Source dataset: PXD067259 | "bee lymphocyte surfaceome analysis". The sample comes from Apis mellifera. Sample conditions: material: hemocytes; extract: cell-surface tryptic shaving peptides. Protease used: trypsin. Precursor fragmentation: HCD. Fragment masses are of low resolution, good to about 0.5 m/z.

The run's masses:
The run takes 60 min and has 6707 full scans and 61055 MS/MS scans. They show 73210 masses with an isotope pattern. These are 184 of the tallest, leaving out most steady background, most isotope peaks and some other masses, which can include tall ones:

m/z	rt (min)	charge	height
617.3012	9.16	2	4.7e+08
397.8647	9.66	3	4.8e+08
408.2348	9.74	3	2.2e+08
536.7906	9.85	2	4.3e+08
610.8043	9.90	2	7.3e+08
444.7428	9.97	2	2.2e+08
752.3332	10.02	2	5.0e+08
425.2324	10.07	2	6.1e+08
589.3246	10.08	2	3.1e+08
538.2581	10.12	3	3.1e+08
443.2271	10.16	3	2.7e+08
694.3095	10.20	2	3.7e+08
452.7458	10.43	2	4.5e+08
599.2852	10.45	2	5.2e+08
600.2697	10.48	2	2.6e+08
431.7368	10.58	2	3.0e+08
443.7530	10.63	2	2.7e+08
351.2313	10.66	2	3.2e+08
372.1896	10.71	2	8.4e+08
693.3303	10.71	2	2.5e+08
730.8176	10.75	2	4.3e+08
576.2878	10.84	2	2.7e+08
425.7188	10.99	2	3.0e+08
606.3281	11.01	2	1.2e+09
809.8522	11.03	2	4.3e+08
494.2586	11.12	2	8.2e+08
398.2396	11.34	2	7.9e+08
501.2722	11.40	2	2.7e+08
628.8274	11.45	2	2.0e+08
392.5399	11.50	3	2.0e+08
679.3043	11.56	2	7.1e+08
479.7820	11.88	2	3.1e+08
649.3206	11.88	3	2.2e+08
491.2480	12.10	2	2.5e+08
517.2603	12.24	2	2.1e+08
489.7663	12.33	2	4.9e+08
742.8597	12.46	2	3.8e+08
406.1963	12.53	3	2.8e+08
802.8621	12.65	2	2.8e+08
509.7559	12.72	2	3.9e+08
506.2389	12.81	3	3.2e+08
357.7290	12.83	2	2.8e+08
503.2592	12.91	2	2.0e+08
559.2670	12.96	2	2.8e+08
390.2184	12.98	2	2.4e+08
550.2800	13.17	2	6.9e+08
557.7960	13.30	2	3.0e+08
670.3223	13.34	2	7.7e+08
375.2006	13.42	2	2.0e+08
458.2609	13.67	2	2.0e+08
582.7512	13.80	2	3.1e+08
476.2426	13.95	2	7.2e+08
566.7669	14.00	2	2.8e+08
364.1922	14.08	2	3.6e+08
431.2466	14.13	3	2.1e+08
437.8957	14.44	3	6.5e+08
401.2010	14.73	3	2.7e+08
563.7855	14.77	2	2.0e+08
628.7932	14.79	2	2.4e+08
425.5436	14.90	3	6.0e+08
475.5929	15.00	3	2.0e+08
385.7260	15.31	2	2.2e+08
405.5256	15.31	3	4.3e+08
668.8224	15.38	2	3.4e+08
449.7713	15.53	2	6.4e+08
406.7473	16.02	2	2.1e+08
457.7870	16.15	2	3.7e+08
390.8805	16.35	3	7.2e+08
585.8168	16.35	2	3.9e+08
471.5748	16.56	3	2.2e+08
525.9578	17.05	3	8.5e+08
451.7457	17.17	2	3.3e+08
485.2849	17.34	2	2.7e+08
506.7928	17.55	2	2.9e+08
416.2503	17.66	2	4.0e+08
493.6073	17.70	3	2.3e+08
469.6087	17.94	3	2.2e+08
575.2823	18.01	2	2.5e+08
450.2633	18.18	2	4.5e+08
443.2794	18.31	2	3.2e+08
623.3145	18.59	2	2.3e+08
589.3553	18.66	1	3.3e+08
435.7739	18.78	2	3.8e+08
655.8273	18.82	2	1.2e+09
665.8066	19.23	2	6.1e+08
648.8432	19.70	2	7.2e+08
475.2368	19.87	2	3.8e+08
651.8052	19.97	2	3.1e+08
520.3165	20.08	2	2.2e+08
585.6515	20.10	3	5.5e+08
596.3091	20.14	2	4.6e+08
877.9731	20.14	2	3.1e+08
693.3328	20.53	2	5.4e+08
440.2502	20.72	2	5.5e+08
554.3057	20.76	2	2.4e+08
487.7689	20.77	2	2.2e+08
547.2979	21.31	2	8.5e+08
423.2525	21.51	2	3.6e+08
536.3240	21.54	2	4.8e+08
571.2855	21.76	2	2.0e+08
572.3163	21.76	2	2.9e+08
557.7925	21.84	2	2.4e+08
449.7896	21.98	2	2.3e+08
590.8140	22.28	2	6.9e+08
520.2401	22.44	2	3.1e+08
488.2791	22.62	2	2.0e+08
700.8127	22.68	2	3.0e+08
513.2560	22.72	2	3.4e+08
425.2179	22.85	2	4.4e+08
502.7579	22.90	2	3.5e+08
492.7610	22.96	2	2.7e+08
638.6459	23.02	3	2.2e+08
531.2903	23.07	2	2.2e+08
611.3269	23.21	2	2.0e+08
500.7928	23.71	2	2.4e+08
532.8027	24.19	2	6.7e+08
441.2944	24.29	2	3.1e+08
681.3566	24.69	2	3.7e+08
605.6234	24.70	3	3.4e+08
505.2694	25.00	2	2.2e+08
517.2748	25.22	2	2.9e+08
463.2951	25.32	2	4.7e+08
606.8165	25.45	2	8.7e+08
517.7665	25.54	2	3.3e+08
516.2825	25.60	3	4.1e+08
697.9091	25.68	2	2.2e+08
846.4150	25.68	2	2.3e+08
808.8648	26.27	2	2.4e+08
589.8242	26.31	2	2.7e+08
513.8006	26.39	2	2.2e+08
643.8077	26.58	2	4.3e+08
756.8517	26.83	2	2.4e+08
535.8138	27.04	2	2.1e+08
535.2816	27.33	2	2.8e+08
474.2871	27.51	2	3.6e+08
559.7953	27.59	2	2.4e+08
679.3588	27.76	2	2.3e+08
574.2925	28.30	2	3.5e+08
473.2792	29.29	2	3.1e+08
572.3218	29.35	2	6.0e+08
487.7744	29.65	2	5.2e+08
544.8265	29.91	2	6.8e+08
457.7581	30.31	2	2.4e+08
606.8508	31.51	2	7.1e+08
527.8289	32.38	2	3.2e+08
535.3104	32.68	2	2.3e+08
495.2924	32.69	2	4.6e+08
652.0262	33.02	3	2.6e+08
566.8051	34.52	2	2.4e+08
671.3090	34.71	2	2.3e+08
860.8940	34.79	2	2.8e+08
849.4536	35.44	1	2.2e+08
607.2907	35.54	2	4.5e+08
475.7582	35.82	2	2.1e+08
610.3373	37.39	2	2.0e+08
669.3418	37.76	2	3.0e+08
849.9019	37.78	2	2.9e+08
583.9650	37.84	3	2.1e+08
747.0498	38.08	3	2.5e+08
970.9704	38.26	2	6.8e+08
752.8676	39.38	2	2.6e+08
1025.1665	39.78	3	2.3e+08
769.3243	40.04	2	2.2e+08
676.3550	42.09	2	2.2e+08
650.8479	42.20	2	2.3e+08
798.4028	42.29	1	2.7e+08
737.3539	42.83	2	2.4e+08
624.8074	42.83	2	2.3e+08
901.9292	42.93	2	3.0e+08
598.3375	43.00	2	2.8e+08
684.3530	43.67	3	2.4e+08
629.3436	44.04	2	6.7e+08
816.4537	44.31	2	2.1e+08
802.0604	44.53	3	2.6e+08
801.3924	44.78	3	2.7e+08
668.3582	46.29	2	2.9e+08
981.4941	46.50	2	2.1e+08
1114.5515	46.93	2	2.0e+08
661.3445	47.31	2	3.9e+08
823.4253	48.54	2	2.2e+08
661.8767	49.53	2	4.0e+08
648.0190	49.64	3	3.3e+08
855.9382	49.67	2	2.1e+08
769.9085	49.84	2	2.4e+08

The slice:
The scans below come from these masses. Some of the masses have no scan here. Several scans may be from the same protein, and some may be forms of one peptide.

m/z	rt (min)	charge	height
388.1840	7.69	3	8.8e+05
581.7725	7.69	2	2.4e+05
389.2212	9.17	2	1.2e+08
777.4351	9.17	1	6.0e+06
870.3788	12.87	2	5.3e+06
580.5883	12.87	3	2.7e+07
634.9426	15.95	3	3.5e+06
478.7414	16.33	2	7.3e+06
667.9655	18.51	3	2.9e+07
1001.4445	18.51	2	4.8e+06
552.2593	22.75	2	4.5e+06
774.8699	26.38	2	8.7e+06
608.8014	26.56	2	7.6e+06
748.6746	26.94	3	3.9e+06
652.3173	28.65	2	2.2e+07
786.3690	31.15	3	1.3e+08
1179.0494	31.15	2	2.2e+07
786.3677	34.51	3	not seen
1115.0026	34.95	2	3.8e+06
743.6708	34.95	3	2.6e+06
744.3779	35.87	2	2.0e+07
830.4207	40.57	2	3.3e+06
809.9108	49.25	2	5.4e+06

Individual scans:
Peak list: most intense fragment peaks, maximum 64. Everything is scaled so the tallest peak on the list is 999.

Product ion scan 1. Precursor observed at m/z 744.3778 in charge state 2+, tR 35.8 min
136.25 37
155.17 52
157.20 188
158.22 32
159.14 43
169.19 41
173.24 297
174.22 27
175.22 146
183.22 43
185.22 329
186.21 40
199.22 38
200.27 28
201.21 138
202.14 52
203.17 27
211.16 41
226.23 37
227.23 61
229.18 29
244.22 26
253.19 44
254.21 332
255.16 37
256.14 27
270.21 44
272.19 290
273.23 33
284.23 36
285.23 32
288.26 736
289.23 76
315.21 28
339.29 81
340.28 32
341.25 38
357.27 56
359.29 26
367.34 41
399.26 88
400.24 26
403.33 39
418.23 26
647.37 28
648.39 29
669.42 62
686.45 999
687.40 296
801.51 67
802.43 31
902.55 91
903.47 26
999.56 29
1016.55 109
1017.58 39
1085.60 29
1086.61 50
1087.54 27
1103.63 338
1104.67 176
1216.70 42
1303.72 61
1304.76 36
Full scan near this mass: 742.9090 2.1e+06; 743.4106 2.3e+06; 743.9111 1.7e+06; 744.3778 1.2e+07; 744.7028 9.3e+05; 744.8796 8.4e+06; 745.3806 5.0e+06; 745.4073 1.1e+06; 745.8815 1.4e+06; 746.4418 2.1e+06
ID: LASISNTDPWDIR [0.99]
From: Bee antiviral protein-1 (bap-1, A0A222LPT2)
Ion assignments:
  175.22 y1
  288.26 y2
  403.33 y3
  686.45 y5
  801.51 y6
  902.55 y7
  1016.55 y8
  1103.63 y9
  1216.70 y10
  1303.72 y11
  185.22 b2
  272.19 b3
  802.43 b8
  270.21 y2-H2O
  999.56 y8-NH3
  1086.61 y9-NH3
  254.21 b3-H2O
  367.34 b4-H2O
  244.22 a3
  357.27 a4
  157.20 a2 or y1-H2O
  159.14 immonium W
  903.47 y7 isotope
  1017.58 y8 isotope
  1087.54 y9-NH3 isotope
  1104.67 y9 isotope
  1304.76 y11 isotope

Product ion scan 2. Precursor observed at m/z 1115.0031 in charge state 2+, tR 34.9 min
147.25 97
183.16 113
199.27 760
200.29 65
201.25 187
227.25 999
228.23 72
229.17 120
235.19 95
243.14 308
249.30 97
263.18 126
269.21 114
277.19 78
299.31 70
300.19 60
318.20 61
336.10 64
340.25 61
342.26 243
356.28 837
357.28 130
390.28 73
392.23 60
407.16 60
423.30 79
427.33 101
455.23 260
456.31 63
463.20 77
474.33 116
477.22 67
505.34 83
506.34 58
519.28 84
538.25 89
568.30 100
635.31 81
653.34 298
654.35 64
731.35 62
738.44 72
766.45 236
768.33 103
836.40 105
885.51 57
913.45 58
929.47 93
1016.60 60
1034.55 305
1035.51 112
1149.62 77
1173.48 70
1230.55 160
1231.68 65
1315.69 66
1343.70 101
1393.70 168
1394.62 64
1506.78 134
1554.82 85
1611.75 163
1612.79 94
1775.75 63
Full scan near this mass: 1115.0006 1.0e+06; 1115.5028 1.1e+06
ID: ILEVYGGGQYDPTHSDDIYS [0.90]
From: Bee antiviral protein-1 (bap-1, A0A222LPT2)
Ion assignments:
  269.21 y2
  836.40 y7
  1034.55 y9
  1149.62 y10
  1554.82 y14
  1611.75 y15
  227.25 b2
  356.28 b3
  455.23 b4
  1393.70 b13
  1016.60 y9-H2O
  199.27 a2
  427.33 a4
  357.28 b3 isotope
  456.31 b4 isotope
  1035.51 y9 isotope
  1394.62 b13 isotope
  1612.79 y15 isotope

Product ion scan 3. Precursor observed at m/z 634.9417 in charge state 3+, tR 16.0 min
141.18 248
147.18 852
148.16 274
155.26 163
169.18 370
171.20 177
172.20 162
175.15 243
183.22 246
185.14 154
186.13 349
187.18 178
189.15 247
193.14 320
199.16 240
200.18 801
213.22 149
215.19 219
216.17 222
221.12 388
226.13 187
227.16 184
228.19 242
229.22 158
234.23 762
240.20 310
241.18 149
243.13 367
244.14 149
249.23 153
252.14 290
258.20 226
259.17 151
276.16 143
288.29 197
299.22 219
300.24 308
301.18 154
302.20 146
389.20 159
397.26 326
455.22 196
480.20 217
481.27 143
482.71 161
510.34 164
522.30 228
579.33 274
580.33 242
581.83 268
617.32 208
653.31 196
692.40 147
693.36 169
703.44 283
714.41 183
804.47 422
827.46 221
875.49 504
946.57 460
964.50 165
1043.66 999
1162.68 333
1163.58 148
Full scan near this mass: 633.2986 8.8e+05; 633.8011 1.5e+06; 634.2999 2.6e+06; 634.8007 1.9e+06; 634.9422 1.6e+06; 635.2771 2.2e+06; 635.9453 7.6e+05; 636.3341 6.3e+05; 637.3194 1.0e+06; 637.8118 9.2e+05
ID: YGGGQYDPTHSDDIYSK [0.99]
From: Bee antiviral protein-1 (bap-1, A0A222LPT2)
Ion assignments:
  147.18 y1
  234.23 y2
  397.26 y3
  199.16 y3++
  510.34 y4
  827.46 y7
  964.50 y8
  482.71 y8++
  1162.68 y10
  581.83 y10++
  221.12 b2
  216.17 y2-H2O
  193.14 a2

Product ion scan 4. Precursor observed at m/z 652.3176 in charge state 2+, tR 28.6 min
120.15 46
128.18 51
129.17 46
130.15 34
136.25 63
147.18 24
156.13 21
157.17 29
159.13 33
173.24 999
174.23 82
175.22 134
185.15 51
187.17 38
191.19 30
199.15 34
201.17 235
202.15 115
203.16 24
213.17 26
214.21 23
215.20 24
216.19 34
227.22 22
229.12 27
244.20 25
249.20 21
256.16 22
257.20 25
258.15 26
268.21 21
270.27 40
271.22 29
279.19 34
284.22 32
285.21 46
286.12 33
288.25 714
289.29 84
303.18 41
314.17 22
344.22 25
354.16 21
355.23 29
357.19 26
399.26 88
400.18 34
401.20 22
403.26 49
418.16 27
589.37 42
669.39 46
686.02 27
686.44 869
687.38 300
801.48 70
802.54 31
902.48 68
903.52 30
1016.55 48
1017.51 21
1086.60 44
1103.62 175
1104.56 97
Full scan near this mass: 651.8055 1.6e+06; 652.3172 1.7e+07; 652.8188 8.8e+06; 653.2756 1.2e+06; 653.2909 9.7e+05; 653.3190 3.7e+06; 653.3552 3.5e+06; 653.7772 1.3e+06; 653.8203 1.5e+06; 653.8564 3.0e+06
Against scan 1, the neutral mass is about 184.12 Da lighter. The peaks in common include scan 1's y1, y3, y5, y6, y7 and y9.
ID: SISNTDPWDIR [0.99]
From: Bee antiviral protein-1 (bap-1, A0A222LPT2)
Ion assignments:
  175.22 y1
  403.26 y3
  589.37 y4
  686.44 y5
  801.48 y6
  902.48 y7
  1103.62 y9
  201.17 b2
  157.17 y1-H2O
  669.39 y5-NH3
  1086.60 y9-NH3
  173.24 a2
  288.25 y2 or b3
  159.13 immonium W
  687.38 y5 isotope
  802.54 y6 isotope
  903.52 y7 isotope
  1104.56 y9 isotope

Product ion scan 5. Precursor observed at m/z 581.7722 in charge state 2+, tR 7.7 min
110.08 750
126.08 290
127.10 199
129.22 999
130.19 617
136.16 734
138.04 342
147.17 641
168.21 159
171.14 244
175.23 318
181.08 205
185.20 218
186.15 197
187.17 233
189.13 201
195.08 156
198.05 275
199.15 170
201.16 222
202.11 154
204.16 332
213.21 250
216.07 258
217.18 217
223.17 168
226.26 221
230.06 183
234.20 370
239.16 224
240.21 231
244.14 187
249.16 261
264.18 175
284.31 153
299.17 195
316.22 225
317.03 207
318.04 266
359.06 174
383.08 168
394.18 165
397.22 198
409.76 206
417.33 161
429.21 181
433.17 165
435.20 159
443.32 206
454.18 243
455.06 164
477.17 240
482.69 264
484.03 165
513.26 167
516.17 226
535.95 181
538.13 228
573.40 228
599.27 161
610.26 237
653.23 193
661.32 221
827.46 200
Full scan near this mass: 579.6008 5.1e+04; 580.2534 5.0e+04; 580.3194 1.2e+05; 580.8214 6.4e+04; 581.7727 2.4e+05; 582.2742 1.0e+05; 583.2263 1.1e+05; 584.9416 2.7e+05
Against scan 3, the neutral mass is about 740.27 Da lighter. The peaks in common include scan 3's y1, y2, y3 and y7.
ID: PTHSDDIYSK [0.99]
From: Bee antiviral protein-1 (bap-1, A0A222LPT2)
Ion assignments:
  147.17 y1
  234.20 y2
  397.22 y3
  827.46 y7
  538.13 b5
  653.23 b6
  129.22 y1-H2O
  181.08 b2-H2O
  171.14 a2
  110.08 immonium H
  136.16 immonium Y

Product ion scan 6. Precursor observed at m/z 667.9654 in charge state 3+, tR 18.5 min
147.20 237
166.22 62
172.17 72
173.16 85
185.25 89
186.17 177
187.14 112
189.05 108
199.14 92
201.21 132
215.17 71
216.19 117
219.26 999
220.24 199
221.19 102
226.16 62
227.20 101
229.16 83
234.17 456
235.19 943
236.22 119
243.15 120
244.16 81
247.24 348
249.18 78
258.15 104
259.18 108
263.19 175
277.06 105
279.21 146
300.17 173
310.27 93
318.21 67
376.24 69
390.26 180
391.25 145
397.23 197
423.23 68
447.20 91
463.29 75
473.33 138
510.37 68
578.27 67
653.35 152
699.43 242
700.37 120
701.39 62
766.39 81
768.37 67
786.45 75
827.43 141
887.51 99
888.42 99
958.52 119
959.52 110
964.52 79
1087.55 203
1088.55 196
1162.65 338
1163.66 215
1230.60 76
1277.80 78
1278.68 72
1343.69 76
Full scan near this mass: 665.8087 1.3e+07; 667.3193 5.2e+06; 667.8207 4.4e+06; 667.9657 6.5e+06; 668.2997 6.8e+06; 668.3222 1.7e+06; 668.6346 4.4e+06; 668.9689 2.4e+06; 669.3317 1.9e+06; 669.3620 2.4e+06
Compared with scan 3, the neutral mass is about 99.07 Da heavier. Recurring here: that scan's y1, y2, y3, y3++, y4, y7, y8 and y10.
ID: VYGGGQYDPTHSDDIYSK [0.99]
From: Bee antiviral protein-1 (bap-1, A0A222LPT2)
Ion assignments:
  147.20 y1
  234.17 y2
  397.23 y3
  199.14 y3++
  510.37 y4
  827.43 y7
  964.52 y8
  1162.65 y10
  1277.80 y11
  263.19 b2
  216.19 y2-H2O
  235.19 a2
  1163.66 y10 isotope
  1278.68 y11 isotope

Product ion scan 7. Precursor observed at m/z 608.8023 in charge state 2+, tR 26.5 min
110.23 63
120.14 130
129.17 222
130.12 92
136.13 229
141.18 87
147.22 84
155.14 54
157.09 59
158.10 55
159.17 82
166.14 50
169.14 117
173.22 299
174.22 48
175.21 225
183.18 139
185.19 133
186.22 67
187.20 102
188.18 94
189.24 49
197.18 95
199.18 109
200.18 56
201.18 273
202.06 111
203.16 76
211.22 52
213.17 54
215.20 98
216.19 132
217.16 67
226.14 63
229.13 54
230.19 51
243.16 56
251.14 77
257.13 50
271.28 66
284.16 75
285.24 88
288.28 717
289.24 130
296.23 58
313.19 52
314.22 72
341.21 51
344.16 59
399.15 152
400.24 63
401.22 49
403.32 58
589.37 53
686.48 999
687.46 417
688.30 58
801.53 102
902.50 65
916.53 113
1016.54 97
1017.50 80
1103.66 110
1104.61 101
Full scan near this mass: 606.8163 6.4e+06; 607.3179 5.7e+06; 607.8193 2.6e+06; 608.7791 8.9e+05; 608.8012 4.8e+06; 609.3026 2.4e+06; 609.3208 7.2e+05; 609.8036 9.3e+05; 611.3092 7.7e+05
Compared with scan 4, the neutral mass is about 87.03 Da lighter. Recurring here: that scan's y1, y3, y4, y5, y6, y7 and y9.
ID: ISNTDPWDIR [0.99]
From: Bee antiviral protein-1 (bap-1, A0A222LPT2)
Ion assignments:
  175.21 y1
  288.28 y2
  403.32 y3
  589.37 y4
  686.48 y5
  801.53 y6
  902.50 y7
  1016.54 y8
  1103.66 y9
  201.18 b2
  271.28 y2-NH3
  183.18 b2-H2O
  399.15 b4-NH3
  173.22 a2
  159.17 immonium W
  687.46 y5 isotope
  1017.50 y8 isotope

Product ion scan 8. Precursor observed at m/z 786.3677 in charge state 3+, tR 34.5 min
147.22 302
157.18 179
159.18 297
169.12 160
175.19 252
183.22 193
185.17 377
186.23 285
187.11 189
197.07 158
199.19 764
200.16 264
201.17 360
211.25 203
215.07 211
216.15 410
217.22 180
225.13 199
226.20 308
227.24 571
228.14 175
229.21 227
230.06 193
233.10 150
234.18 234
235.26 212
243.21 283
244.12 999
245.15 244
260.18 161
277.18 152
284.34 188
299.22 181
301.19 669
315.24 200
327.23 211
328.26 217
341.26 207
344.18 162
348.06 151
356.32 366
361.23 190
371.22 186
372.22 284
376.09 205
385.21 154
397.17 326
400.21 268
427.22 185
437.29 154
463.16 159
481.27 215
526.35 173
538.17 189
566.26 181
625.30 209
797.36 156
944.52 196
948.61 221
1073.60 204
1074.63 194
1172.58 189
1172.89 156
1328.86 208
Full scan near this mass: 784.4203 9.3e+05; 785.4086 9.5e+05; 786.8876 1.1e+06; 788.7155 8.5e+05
Relative to scan 2, this peptide measures about 128.09 Da heavier. The peaks in common include that scan's b2 and b3. Shifted by that mass: scan 2's y2 to 397.17 (y3 here).
ID: ILEVYGGGQYDPTHSDDIYSK [0.90]
From: Bee antiviral protein-1 (bap-1, A0A222LPT2)
Ion assignments:
  147.22 y1
  234.18 y2
  397.17 y3
  625.30 y5
  481.27 y12+++
  227.24 b2
  356.32 b3
  216.15 y2-H2O
  437.29 b4-H2O
  199.19 a2
  328.26 a3

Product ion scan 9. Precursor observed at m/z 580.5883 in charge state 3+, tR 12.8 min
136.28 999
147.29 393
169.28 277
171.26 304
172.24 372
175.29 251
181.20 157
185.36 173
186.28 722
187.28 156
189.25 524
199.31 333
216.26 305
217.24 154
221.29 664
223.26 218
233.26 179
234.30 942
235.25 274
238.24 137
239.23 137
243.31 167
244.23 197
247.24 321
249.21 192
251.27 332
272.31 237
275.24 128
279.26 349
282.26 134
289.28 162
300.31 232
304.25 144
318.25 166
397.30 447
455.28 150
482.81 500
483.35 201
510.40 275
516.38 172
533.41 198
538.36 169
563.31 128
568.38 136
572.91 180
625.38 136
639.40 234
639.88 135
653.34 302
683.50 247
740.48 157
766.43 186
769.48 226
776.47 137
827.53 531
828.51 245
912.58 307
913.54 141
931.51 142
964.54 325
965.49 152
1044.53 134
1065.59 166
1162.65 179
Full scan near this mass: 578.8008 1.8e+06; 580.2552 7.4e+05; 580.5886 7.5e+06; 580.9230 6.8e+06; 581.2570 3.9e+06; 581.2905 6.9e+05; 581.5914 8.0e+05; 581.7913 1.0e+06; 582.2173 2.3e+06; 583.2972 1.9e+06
Compared with scan 3, the neutral mass is about 163.06 Da lighter. The peaks in common include scan 3's y2, y3, y3++, y4, y7, y8, y8++ and y10.
ID: GGGQYDPTHSDDIYSK [0.99]
From: Bee antiviral protein-1 (bap-1, A0A222LPT2)
Ion assignments:
  147.29 y1
  234.30 y2
  397.30 y3
  199.31 y3++
  510.40 y4
  625.38 y5
  740.48 y6
  827.53 y7
  964.54 y8
  482.81 y8++
  1065.59 y9
  533.41 y9++
  1162.65 y10
  639.40 y11++
  172.24 b3
  300.31 b4
  776.47 b8
  216.26 y2-H2O
  572.91 y10-H2O++
  282.26 b4-H2O
  272.31 a4
  136.28 immonium Y
  828.51 y7 isotope
  965.49 y8 isotope

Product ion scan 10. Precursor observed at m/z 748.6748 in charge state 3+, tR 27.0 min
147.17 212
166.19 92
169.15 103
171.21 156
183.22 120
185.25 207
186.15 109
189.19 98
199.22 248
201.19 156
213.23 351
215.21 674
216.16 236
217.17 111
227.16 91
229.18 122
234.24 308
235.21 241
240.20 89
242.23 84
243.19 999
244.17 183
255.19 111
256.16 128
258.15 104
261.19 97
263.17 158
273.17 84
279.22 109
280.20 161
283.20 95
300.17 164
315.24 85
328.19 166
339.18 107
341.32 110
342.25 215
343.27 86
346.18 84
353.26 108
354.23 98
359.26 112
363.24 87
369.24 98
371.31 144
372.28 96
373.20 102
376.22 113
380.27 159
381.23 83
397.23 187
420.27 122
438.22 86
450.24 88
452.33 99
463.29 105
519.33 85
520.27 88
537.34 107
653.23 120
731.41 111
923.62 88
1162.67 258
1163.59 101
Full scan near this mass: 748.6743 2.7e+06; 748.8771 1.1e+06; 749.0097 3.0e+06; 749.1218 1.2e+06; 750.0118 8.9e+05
Against scan 8, the neutral mass is about 113.08 Da lighter. Shared peaks include scan 8's y1, y2 and y3. Shifted by that mass: scan 8's b3 to 243.19 (b2 here).
ID: LEVYGGGQYDPTHSDDIYSK [0.80]
From: Bee antiviral protein-1 (bap-1, A0A222LPT2), if the peptide is right
Ion assignments:
  147.17 y1
  234.24 y2
  397.23 y3
  199.22 y3++
  1162.67 y10
  243.19 b2
  342.25 b3
  380.27 y3-NH3
  215.21 a2
  1163.59 y10 isotope

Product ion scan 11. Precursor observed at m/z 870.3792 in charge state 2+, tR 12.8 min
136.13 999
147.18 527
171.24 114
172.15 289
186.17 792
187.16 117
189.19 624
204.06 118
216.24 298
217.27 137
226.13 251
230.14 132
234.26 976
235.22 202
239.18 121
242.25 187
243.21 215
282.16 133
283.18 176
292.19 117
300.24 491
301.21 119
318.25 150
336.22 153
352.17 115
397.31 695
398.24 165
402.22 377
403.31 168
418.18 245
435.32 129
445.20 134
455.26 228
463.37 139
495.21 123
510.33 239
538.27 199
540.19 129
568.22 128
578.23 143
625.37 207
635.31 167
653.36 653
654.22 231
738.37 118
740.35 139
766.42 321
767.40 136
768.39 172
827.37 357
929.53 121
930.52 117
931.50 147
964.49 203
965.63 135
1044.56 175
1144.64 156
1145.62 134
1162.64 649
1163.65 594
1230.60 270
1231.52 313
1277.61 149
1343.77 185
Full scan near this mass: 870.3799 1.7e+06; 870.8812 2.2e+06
Same neutral mass as scan 9, in a different charge state and at about the same time. Shared peaks include that scan's y2, y3, y4, y5, y6, y7, y8 and y10.
ID: GGGQYDPTHSDDIYSK [0.99]
From: Bee antiviral protein-1 (bap-1, A0A222LPT2)
Ion assignments:
  147.18 y1
  234.26 y2
  397.31 y3
  510.33 y4
  625.37 y5
  740.35 y6
  827.37 y7
  964.49 y8
  1162.64 y10
  1277.61 y11
  172.15 b3
  300.24 b4
  463.37 b5
  578.23 b6
  1230.60 b12
  1343.77 b13
  216.24 y2-H2O
  1144.64 y10-H2O
  282.16 b4-H2O
  283.18 b4-NH3
  445.20 b5-H2O
  435.32 a5
  136.13 immonium Y
  398.24 y3 isotope
  965.63 y8 isotope
  1163.65 y10 isotope

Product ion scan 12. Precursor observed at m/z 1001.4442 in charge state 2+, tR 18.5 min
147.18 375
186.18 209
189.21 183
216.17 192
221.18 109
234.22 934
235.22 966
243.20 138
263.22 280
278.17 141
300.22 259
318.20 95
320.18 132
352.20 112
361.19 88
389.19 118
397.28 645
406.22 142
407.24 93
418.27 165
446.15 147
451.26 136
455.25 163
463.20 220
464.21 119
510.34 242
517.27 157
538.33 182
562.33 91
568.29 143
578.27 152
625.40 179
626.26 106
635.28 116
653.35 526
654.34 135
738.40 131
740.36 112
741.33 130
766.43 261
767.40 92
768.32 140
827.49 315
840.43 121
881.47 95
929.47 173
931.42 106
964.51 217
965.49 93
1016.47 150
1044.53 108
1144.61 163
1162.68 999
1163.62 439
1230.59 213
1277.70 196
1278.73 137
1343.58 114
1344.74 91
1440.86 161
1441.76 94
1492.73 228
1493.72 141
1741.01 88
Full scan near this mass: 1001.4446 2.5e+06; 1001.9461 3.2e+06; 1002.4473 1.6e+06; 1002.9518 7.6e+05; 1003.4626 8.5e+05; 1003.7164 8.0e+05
Same neutral mass as scan 6, at another charge and at about the same time. The peaks in common include scan 6's y1, y2, y3, y4, y7, y8, y10 and y11.
ID: VYGGGQYDPTHSDDIYSK [0.99]
From: Bee antiviral protein-1 (bap-1, A0A222LPT2)
Ion assignments:
  147.18 y1
  234.22 y2
  397.28 y3
  510.34 y4
  625.40 y5
  740.36 y6
  827.49 y7
  964.51 y8
  1162.68 y10
  1277.70 y11
  263.22 b2
  320.18 b3
  562.33 b6
  840.43 b8
  1492.73 b14
  216.17 y2-H2O
  1144.61 y10-H2O
  235.22 a2
  406.22 a5
  965.49 y8 isotope
  1163.62 y10 isotope
  1278.73 y11 isotope
  1493.72 b14 isotope

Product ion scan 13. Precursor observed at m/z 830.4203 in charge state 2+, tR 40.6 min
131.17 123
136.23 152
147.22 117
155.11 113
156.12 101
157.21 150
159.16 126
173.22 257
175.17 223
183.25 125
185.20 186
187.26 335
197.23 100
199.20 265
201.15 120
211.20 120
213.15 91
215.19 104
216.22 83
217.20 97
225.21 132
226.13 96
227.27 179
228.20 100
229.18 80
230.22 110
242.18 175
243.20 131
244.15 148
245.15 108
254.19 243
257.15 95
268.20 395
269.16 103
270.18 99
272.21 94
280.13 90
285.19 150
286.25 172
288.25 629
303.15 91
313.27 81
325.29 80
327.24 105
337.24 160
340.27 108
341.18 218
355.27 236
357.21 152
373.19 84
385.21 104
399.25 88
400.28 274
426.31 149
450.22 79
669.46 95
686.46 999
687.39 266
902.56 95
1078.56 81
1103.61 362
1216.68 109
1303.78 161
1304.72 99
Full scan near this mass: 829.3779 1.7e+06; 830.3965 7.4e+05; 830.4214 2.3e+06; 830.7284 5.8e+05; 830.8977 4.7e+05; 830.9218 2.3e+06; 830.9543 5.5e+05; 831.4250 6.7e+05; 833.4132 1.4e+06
Relative to scan 1, the neutral mass is about 172.09 Da heavier. The peaks in common include scan 1's y1, y2, y5, y7, y9, y10 and y11. Shifted by that mass: that scan's b2 to 357.21 (b4 here).
ID: ATLASISNTDPWDIR [0.99]
From: Bee antiviral protein-1 (bap-1, A0A222LPT2)
Ion assignments:
  175.17 y1
  288.25 y2
  686.46 y5
  902.56 y7
  1103.61 y9
  1216.68 y10
  1303.78 y11
  173.22 b2
  286.25 b3
  357.21 b4
  157.21 y1-H2O
  155.11 b2-H2O
  268.20 b3-H2O
  426.31 b5-H2O
  159.16 immonium W
  687.39 y5 isotope
  1304.72 y11 isotope

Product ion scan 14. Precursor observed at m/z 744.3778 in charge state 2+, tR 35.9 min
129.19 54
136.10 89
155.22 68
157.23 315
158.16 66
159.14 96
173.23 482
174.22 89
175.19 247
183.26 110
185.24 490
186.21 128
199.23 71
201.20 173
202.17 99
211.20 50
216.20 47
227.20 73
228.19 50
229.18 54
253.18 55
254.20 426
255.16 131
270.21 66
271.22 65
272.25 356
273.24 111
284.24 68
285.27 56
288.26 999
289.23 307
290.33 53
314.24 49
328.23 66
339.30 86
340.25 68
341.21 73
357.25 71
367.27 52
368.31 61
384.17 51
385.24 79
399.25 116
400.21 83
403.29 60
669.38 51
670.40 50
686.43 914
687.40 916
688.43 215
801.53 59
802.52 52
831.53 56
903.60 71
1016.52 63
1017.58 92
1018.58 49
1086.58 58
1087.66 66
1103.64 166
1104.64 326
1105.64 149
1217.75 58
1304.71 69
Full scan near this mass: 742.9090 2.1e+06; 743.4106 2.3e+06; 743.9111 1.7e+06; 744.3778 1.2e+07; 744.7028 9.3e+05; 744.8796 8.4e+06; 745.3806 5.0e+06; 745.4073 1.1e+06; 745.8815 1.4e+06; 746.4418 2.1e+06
Same precursor as scan 1 and at about the same time. Recurring here: scan 1's b3, y1, y2, y3, y5, y6, y8 and y9.
ID: LASISNTDPWDIR [0.99]
From: Bee antiviral protein-1 (bap-1, A0A222LPT2)
Ion assignments:
  175.19 y1
  288.26 y2
  403.29 y3
  686.43 y5
  801.53 y6
  1016.52 y8
  1103.64 y9
  185.24 b2
  272.25 b3
  687.40 b7
  270.21 y2-H2O
  1086.58 y9-NH3
  254.20 b3-H2O
  367.27 b4-H2O
  368.31 b4-NH3
  157.23 a2
  357.25 a4
  159.14 immonium W
  688.43 b7 isotope

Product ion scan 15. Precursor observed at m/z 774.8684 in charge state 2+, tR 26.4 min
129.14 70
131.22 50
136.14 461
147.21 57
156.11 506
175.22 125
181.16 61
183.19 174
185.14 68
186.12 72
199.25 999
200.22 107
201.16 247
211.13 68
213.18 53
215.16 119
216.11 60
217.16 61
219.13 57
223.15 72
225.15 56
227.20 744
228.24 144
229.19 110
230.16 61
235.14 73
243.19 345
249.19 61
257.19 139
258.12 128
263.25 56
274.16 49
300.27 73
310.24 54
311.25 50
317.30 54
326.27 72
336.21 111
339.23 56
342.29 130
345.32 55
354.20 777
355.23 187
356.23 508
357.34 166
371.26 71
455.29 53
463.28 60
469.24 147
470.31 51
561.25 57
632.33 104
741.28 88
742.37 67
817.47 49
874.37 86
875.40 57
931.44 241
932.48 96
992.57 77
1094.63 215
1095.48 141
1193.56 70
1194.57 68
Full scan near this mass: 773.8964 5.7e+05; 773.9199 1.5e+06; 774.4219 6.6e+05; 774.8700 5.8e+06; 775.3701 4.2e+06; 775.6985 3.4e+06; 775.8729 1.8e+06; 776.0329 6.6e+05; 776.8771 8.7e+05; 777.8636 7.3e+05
Compared with scan 2, the neutral mass is about 680.27 Da lighter. Shared peaks include that scan's b2, b3 and b4. Moved by the same mass: that scan's y7 to 156.11 (y1 here), y9 to 354.20 (y3 here), y10 to 469.24 (y4 here), y14 to 874.37 (y8 here), y15 to 931.44 (y9 here).
ID: ILEVYGGGQYDPTH [0.99]
From: Bee antiviral protein-1 (bap-1, A0A222LPT2)
Ion assignments:
  156.11 y1
  257.19 y2
  354.20 y3
  469.24 y4
  632.33 y5
  817.47 y7
  874.37 y8
  931.44 y9
  1094.63 y10
  1193.56 y11
  227.20 b2
  356.23 b3
  455.29 b4
  336.21 y3-H2O
  339.23 b3-NH3
  199.25 a2
  136.14 immonium Y
  355.23 y3 isotope
  357.34 b3 isotope
  470.31 y4 isotope
  875.40 y8 isotope
  932.48 y9 isotope
  1095.48 y10 isotope

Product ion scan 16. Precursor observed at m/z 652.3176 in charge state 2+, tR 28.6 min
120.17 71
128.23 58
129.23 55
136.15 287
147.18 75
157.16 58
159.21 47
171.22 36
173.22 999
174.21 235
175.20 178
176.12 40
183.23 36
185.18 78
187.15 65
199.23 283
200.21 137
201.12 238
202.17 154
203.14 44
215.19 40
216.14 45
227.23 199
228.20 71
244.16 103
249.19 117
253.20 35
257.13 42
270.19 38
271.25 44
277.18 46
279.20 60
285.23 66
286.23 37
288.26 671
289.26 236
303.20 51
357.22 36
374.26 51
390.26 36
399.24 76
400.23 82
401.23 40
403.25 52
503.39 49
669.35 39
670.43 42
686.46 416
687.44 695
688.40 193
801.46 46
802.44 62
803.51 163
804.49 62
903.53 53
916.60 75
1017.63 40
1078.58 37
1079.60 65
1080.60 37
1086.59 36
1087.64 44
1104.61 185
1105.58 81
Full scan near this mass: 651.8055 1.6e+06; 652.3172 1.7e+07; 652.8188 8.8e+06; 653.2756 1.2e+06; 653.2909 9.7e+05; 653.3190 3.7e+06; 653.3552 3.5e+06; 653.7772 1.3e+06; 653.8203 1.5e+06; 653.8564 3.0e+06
Same precursor as scan 4 and at about the same time. Shared peaks include scan 4's b2, y1, y3, y5 and y6.
ID: SISNTDPWDIR [0.99]
From: Bee antiviral protein-1 (bap-1, A0A222LPT2)
Ion assignments:
  175.20 y1
  403.25 y3
  686.46 y5
  801.46 y6
  201.12 b2
  503.39 b5
  157.16 y1-H2O
  271.25 y2-NH3
  669.35 y5-NH3
  1086.59 y9-NH3
  183.23 b2-H2O
  173.22 a2
  374.26 a4
  687.44 a7
  288.26 y2 or b3
  159.21 immonium W

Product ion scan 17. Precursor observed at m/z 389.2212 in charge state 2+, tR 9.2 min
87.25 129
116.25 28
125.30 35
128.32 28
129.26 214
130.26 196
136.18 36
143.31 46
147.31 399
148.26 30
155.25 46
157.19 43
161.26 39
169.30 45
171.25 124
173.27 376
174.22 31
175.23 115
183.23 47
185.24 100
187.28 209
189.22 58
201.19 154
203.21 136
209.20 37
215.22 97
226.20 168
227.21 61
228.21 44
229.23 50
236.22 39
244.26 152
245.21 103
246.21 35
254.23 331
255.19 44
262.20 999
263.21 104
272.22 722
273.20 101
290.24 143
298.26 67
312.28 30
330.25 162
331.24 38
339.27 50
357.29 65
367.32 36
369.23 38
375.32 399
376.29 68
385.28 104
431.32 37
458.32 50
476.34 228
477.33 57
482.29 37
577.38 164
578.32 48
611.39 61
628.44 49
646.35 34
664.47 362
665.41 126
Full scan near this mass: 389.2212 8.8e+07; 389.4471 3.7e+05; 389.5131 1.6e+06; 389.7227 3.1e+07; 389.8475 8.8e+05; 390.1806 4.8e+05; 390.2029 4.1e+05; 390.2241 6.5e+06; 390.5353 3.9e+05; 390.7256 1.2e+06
ID: ISTTIDK [0.99]
From: Bee antiviral protein-1 (bap-1, A0A222LPT2)
Ion assignments:
  147.31 y1
  262.20 y2
  375.32 y3
  476.34 y4
  577.38 y5
  664.47 y6
  201.19 b2
  129.26 y1-H2O
  244.26 y2-H2O
  357.29 y3-H2O
  458.32 y4-H2O
  646.35 y6-H2O
  183.23 b2-H2O
  385.28 b4-H2O
  173.27 a2
  376.29 y3 isotope
  477.33 y4 isotope
  578.32 y5 isotope
  665.41 y6 isotope

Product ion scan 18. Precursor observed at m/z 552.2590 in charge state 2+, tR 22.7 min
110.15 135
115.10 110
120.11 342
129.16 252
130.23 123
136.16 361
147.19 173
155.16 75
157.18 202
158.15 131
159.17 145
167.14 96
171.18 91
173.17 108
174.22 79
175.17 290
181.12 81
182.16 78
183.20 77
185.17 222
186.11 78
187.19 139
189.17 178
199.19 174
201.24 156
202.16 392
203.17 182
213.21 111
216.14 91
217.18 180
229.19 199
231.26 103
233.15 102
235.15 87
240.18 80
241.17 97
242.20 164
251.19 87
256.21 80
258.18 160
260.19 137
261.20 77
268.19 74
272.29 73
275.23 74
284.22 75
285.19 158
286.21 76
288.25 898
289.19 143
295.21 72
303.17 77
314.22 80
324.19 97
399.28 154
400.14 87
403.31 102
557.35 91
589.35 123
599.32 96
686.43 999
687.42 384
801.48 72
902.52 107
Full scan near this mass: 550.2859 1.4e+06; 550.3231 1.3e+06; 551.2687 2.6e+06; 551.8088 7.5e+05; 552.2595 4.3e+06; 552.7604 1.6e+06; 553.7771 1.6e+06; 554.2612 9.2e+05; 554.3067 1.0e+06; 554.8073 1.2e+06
Compared with scan 7, the neutral mass is about 113.09 Da lighter. Shared peaks include that scan's y1, y2, y3, y4, y5, y6 and y7.
ID: SNTDPWDIR [0.99]
From: Bee antiviral protein-1 (bap-1, A0A222LPT2)
Ion assignments:
  175.17 y1
  288.25 y2
  403.31 y3
  589.35 y4
  295.21 y4++
  686.43 y5
  801.48 y6
  902.52 y7
  202.16 b2
  303.17 b3
  157.18 y1-H2O
  185.17 b2-NH3
  285.19 b3-H2O
  275.23 a3
  159.17 immonium W
  687.42 y5 isotope

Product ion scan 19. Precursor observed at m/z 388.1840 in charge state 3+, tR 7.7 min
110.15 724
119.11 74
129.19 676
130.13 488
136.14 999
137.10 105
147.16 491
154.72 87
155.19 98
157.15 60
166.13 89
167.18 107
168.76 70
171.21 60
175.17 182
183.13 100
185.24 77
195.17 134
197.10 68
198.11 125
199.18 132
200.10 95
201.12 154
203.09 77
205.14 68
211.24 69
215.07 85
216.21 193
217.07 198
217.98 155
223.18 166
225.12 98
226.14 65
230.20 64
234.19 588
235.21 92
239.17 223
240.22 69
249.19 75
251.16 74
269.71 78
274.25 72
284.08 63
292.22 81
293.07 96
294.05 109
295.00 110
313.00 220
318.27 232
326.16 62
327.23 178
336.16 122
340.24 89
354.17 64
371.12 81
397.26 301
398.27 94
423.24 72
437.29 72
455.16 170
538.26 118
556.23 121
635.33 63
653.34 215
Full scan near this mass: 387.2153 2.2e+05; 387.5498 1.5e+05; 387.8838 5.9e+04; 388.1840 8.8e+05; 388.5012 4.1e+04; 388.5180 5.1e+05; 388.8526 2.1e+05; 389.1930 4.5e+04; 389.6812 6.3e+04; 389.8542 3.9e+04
Same neutral mass as scan 5, at another charge and at about the same time. Recurring here: scan 5's b5, b6, y1, y2 and y3.
ID: PTHSDDIYSK [0.99]
From: Bee antiviral protein-1 (bap-1, A0A222LPT2)
Ion assignments:
  147.16 y1
  234.19 y2
  397.26 y3
  199.18 b2
  336.16 b3
  168.76 b3++
  423.24 b4
  538.26 b5
  269.71 b5++
  653.34 b6
  327.23 b6++
  129.19 y1-H2O
  216.21 y2-H2O
  635.33 b6-H2O
  171.21 a2
  318.27 b6-H2O++ or b3-H2O
  110.15 immonium H
  136.14 immonium Y
  398.27 y3 isotope

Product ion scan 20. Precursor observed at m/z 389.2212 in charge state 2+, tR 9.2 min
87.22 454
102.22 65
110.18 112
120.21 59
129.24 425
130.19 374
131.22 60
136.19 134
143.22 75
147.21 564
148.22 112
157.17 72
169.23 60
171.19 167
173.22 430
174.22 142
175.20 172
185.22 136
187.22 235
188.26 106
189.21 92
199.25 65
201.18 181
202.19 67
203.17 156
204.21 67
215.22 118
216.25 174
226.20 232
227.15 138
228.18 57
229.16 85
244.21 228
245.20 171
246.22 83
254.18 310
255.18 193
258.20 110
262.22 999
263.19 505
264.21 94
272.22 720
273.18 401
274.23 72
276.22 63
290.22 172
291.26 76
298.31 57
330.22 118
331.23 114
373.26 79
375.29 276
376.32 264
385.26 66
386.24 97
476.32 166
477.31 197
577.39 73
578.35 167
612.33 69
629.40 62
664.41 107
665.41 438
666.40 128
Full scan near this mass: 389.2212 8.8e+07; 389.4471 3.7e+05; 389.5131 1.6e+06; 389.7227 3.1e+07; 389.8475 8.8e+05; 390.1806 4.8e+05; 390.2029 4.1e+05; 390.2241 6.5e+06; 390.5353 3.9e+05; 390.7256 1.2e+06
The same precursor as scan 17 and at about the same time. The peaks in common include scan 17's b2, y1, y2, y3, y4, y5 and y6.
ID: ISTTIDK [0.99]
From: Bee antiviral protein-1 (bap-1, A0A222LPT2)
Ion assignments:
  147.21 y1
  262.22 y2
  375.29 y3
  476.32 y4
  577.39 y5
  664.41 y6
  201.18 b2
  129.24 y1-H2O
  244.21 y2-H2O
  385.26 b4-H2O
  173.22 a2

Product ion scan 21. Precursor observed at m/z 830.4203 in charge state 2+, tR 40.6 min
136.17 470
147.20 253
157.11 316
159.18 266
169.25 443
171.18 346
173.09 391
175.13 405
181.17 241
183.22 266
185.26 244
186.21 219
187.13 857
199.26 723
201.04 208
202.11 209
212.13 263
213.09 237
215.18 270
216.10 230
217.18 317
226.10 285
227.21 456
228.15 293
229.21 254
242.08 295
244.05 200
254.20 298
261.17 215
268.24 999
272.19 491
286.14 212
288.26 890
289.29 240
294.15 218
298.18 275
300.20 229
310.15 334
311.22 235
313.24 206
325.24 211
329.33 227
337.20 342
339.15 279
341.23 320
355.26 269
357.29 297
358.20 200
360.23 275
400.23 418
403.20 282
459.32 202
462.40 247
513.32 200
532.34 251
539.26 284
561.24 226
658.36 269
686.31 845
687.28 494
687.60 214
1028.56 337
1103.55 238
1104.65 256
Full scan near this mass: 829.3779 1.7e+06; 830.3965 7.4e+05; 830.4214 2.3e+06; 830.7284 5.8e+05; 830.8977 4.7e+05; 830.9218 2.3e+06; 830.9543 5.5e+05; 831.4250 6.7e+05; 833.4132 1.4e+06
Same precursor as scan 13 and at about the same time. Shared peaks include scan 13's b2, b3, b4, y1, y2, y5 and y9.
ID: ATLASISNTDPWDIR [0.99]
From: Bee antiviral protein-1 (bap-1, A0A222LPT2)
Ion assignments:
  175.13 y1
  288.26 y2
  403.20 y3
  686.31 y5
  1103.55 y9
  173.09 b2
  286.14 b3
  357.29 b4
  157.11 y1-H2O
  268.24 b3-H2O
  339.15 b4-H2O
  539.26 b6-H2O
  159.18 immonium W
  687.28 y5 isotope

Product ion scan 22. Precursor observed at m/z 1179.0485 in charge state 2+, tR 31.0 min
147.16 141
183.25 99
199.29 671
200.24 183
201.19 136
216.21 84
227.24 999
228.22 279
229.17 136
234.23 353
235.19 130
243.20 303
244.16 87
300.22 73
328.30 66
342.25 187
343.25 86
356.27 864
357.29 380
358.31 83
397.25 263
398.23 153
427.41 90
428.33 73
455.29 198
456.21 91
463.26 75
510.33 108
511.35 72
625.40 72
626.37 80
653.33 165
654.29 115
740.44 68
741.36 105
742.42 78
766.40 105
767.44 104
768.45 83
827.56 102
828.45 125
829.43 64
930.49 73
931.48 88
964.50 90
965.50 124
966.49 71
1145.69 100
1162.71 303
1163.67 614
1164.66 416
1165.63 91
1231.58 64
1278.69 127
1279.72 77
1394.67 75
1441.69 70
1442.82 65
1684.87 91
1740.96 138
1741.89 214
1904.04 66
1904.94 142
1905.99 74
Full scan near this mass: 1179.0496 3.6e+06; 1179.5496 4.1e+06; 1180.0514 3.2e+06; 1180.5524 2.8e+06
Same neutral mass as scan 8, in a different charge state, but 3 min earlier. Recurring here: scan 8's b2, b3, y1, y2, y3 and y5.
ID: ILEVYGGGQYDPTHSDDIYSK [0.99]
From: Bee antiviral protein-1 (bap-1, A0A222LPT2)
Ion assignments:
  147.16 y1
  234.23 y2
  397.25 y3
  510.33 y4
  625.40 y5
  740.44 y6
  827.56 y7
  964.50 y8
  1162.71 y10
  227.24 b2
  356.27 b3
  455.29 b4
  216.21 y2-H2O
  199.29 a2
  328.30 a3
  427.41 a4

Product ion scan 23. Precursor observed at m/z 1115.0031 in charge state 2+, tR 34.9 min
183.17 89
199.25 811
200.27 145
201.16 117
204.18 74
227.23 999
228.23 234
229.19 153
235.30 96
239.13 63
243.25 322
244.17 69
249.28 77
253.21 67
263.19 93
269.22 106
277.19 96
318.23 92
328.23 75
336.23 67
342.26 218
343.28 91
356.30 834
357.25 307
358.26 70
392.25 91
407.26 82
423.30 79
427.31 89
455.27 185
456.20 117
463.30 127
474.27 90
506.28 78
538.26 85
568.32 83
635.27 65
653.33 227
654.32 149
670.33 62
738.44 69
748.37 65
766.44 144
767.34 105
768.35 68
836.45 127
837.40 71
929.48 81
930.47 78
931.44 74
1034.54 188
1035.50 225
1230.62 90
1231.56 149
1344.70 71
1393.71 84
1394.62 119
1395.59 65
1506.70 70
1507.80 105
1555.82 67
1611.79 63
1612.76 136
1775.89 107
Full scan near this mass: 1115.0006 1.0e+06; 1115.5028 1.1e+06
Same precursor as scan 2 and at about the same time. Recurring here: that scan's b2, b3, b4, b13, y2, y7, y9 and y15.
ID: ILEVYGGGQYDPTHSDDIYS [0.80]
From: Bee antiviral protein-1 (bap-1, A0A222LPT2), if the peptide is right
Ion assignments:
  269.22 y2
  836.45 y7
  1034.54 y9
  1611.79 y15
  227.23 b2
  356.30 b3
  455.27 b4
  1393.71 b13
  199.25 a2
  328.23 a3
  427.31 a4
  837.40 y7 isotope

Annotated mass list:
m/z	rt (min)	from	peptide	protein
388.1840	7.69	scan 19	PTHSDDIYSK	bap-1
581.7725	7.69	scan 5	PTHSDDIYSK	bap-1
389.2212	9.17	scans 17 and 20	ISTTIDK	bap-1
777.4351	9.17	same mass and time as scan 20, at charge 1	ISTTIDK	bap-1
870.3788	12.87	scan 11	GGGQYDPTHSDDIYSK	bap-1
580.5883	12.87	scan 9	GGGQYDPTHSDDIYSK	bap-1
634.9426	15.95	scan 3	YGGGQYDPTHSDDIYSK	bap-1
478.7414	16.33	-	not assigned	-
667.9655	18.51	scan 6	VYGGGQYDPTHSDDIYSK	bap-1
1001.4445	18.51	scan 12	VYGGGQYDPTHSDDIYSK	bap-1
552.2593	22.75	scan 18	SNTDPWDIR	bap-1
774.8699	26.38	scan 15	ILEVYGGGQYDPTH	bap-1
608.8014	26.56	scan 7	ISNTDPWDIR	bap-1
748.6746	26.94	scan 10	LEVYGGGQYDPTHSDDIYSK (uncertain)	bap-1, if the peptide is right
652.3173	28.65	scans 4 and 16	SISNTDPWDIR	bap-1
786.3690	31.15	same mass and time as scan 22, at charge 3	ILEVYGGGQYDPTHSDDIYSK	bap-1
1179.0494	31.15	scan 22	ILEVYGGGQYDPTHSDDIYSK	bap-1
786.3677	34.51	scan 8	ILEVYGGGQYDPTHSDDIYSK	bap-1
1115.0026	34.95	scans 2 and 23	ILEVYGGGQYDPTHSDDIYS	bap-1
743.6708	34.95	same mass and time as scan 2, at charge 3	ILEVYGGGQYDPTHSDDIYS	bap-1
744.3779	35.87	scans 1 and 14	LASISNTDPWDIR	bap-1
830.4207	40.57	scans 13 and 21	ATLASISNTDPWDIR	bap-1
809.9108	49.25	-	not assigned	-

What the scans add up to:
- Scans 1, 2, 3, 4, 5, 6, 7, 8, 9, 11, 12, 13, 14, 15, 16, 17, 18, 19, 20, 21 and 22: 13 peptides of Bee antiviral protein-1 (bap-1, A0A222LPT2). These scans cover residues 1412-1432, 1439-1453 and 1495-1501 of its 1511 residues. Scans 10 and 23 may belong here too.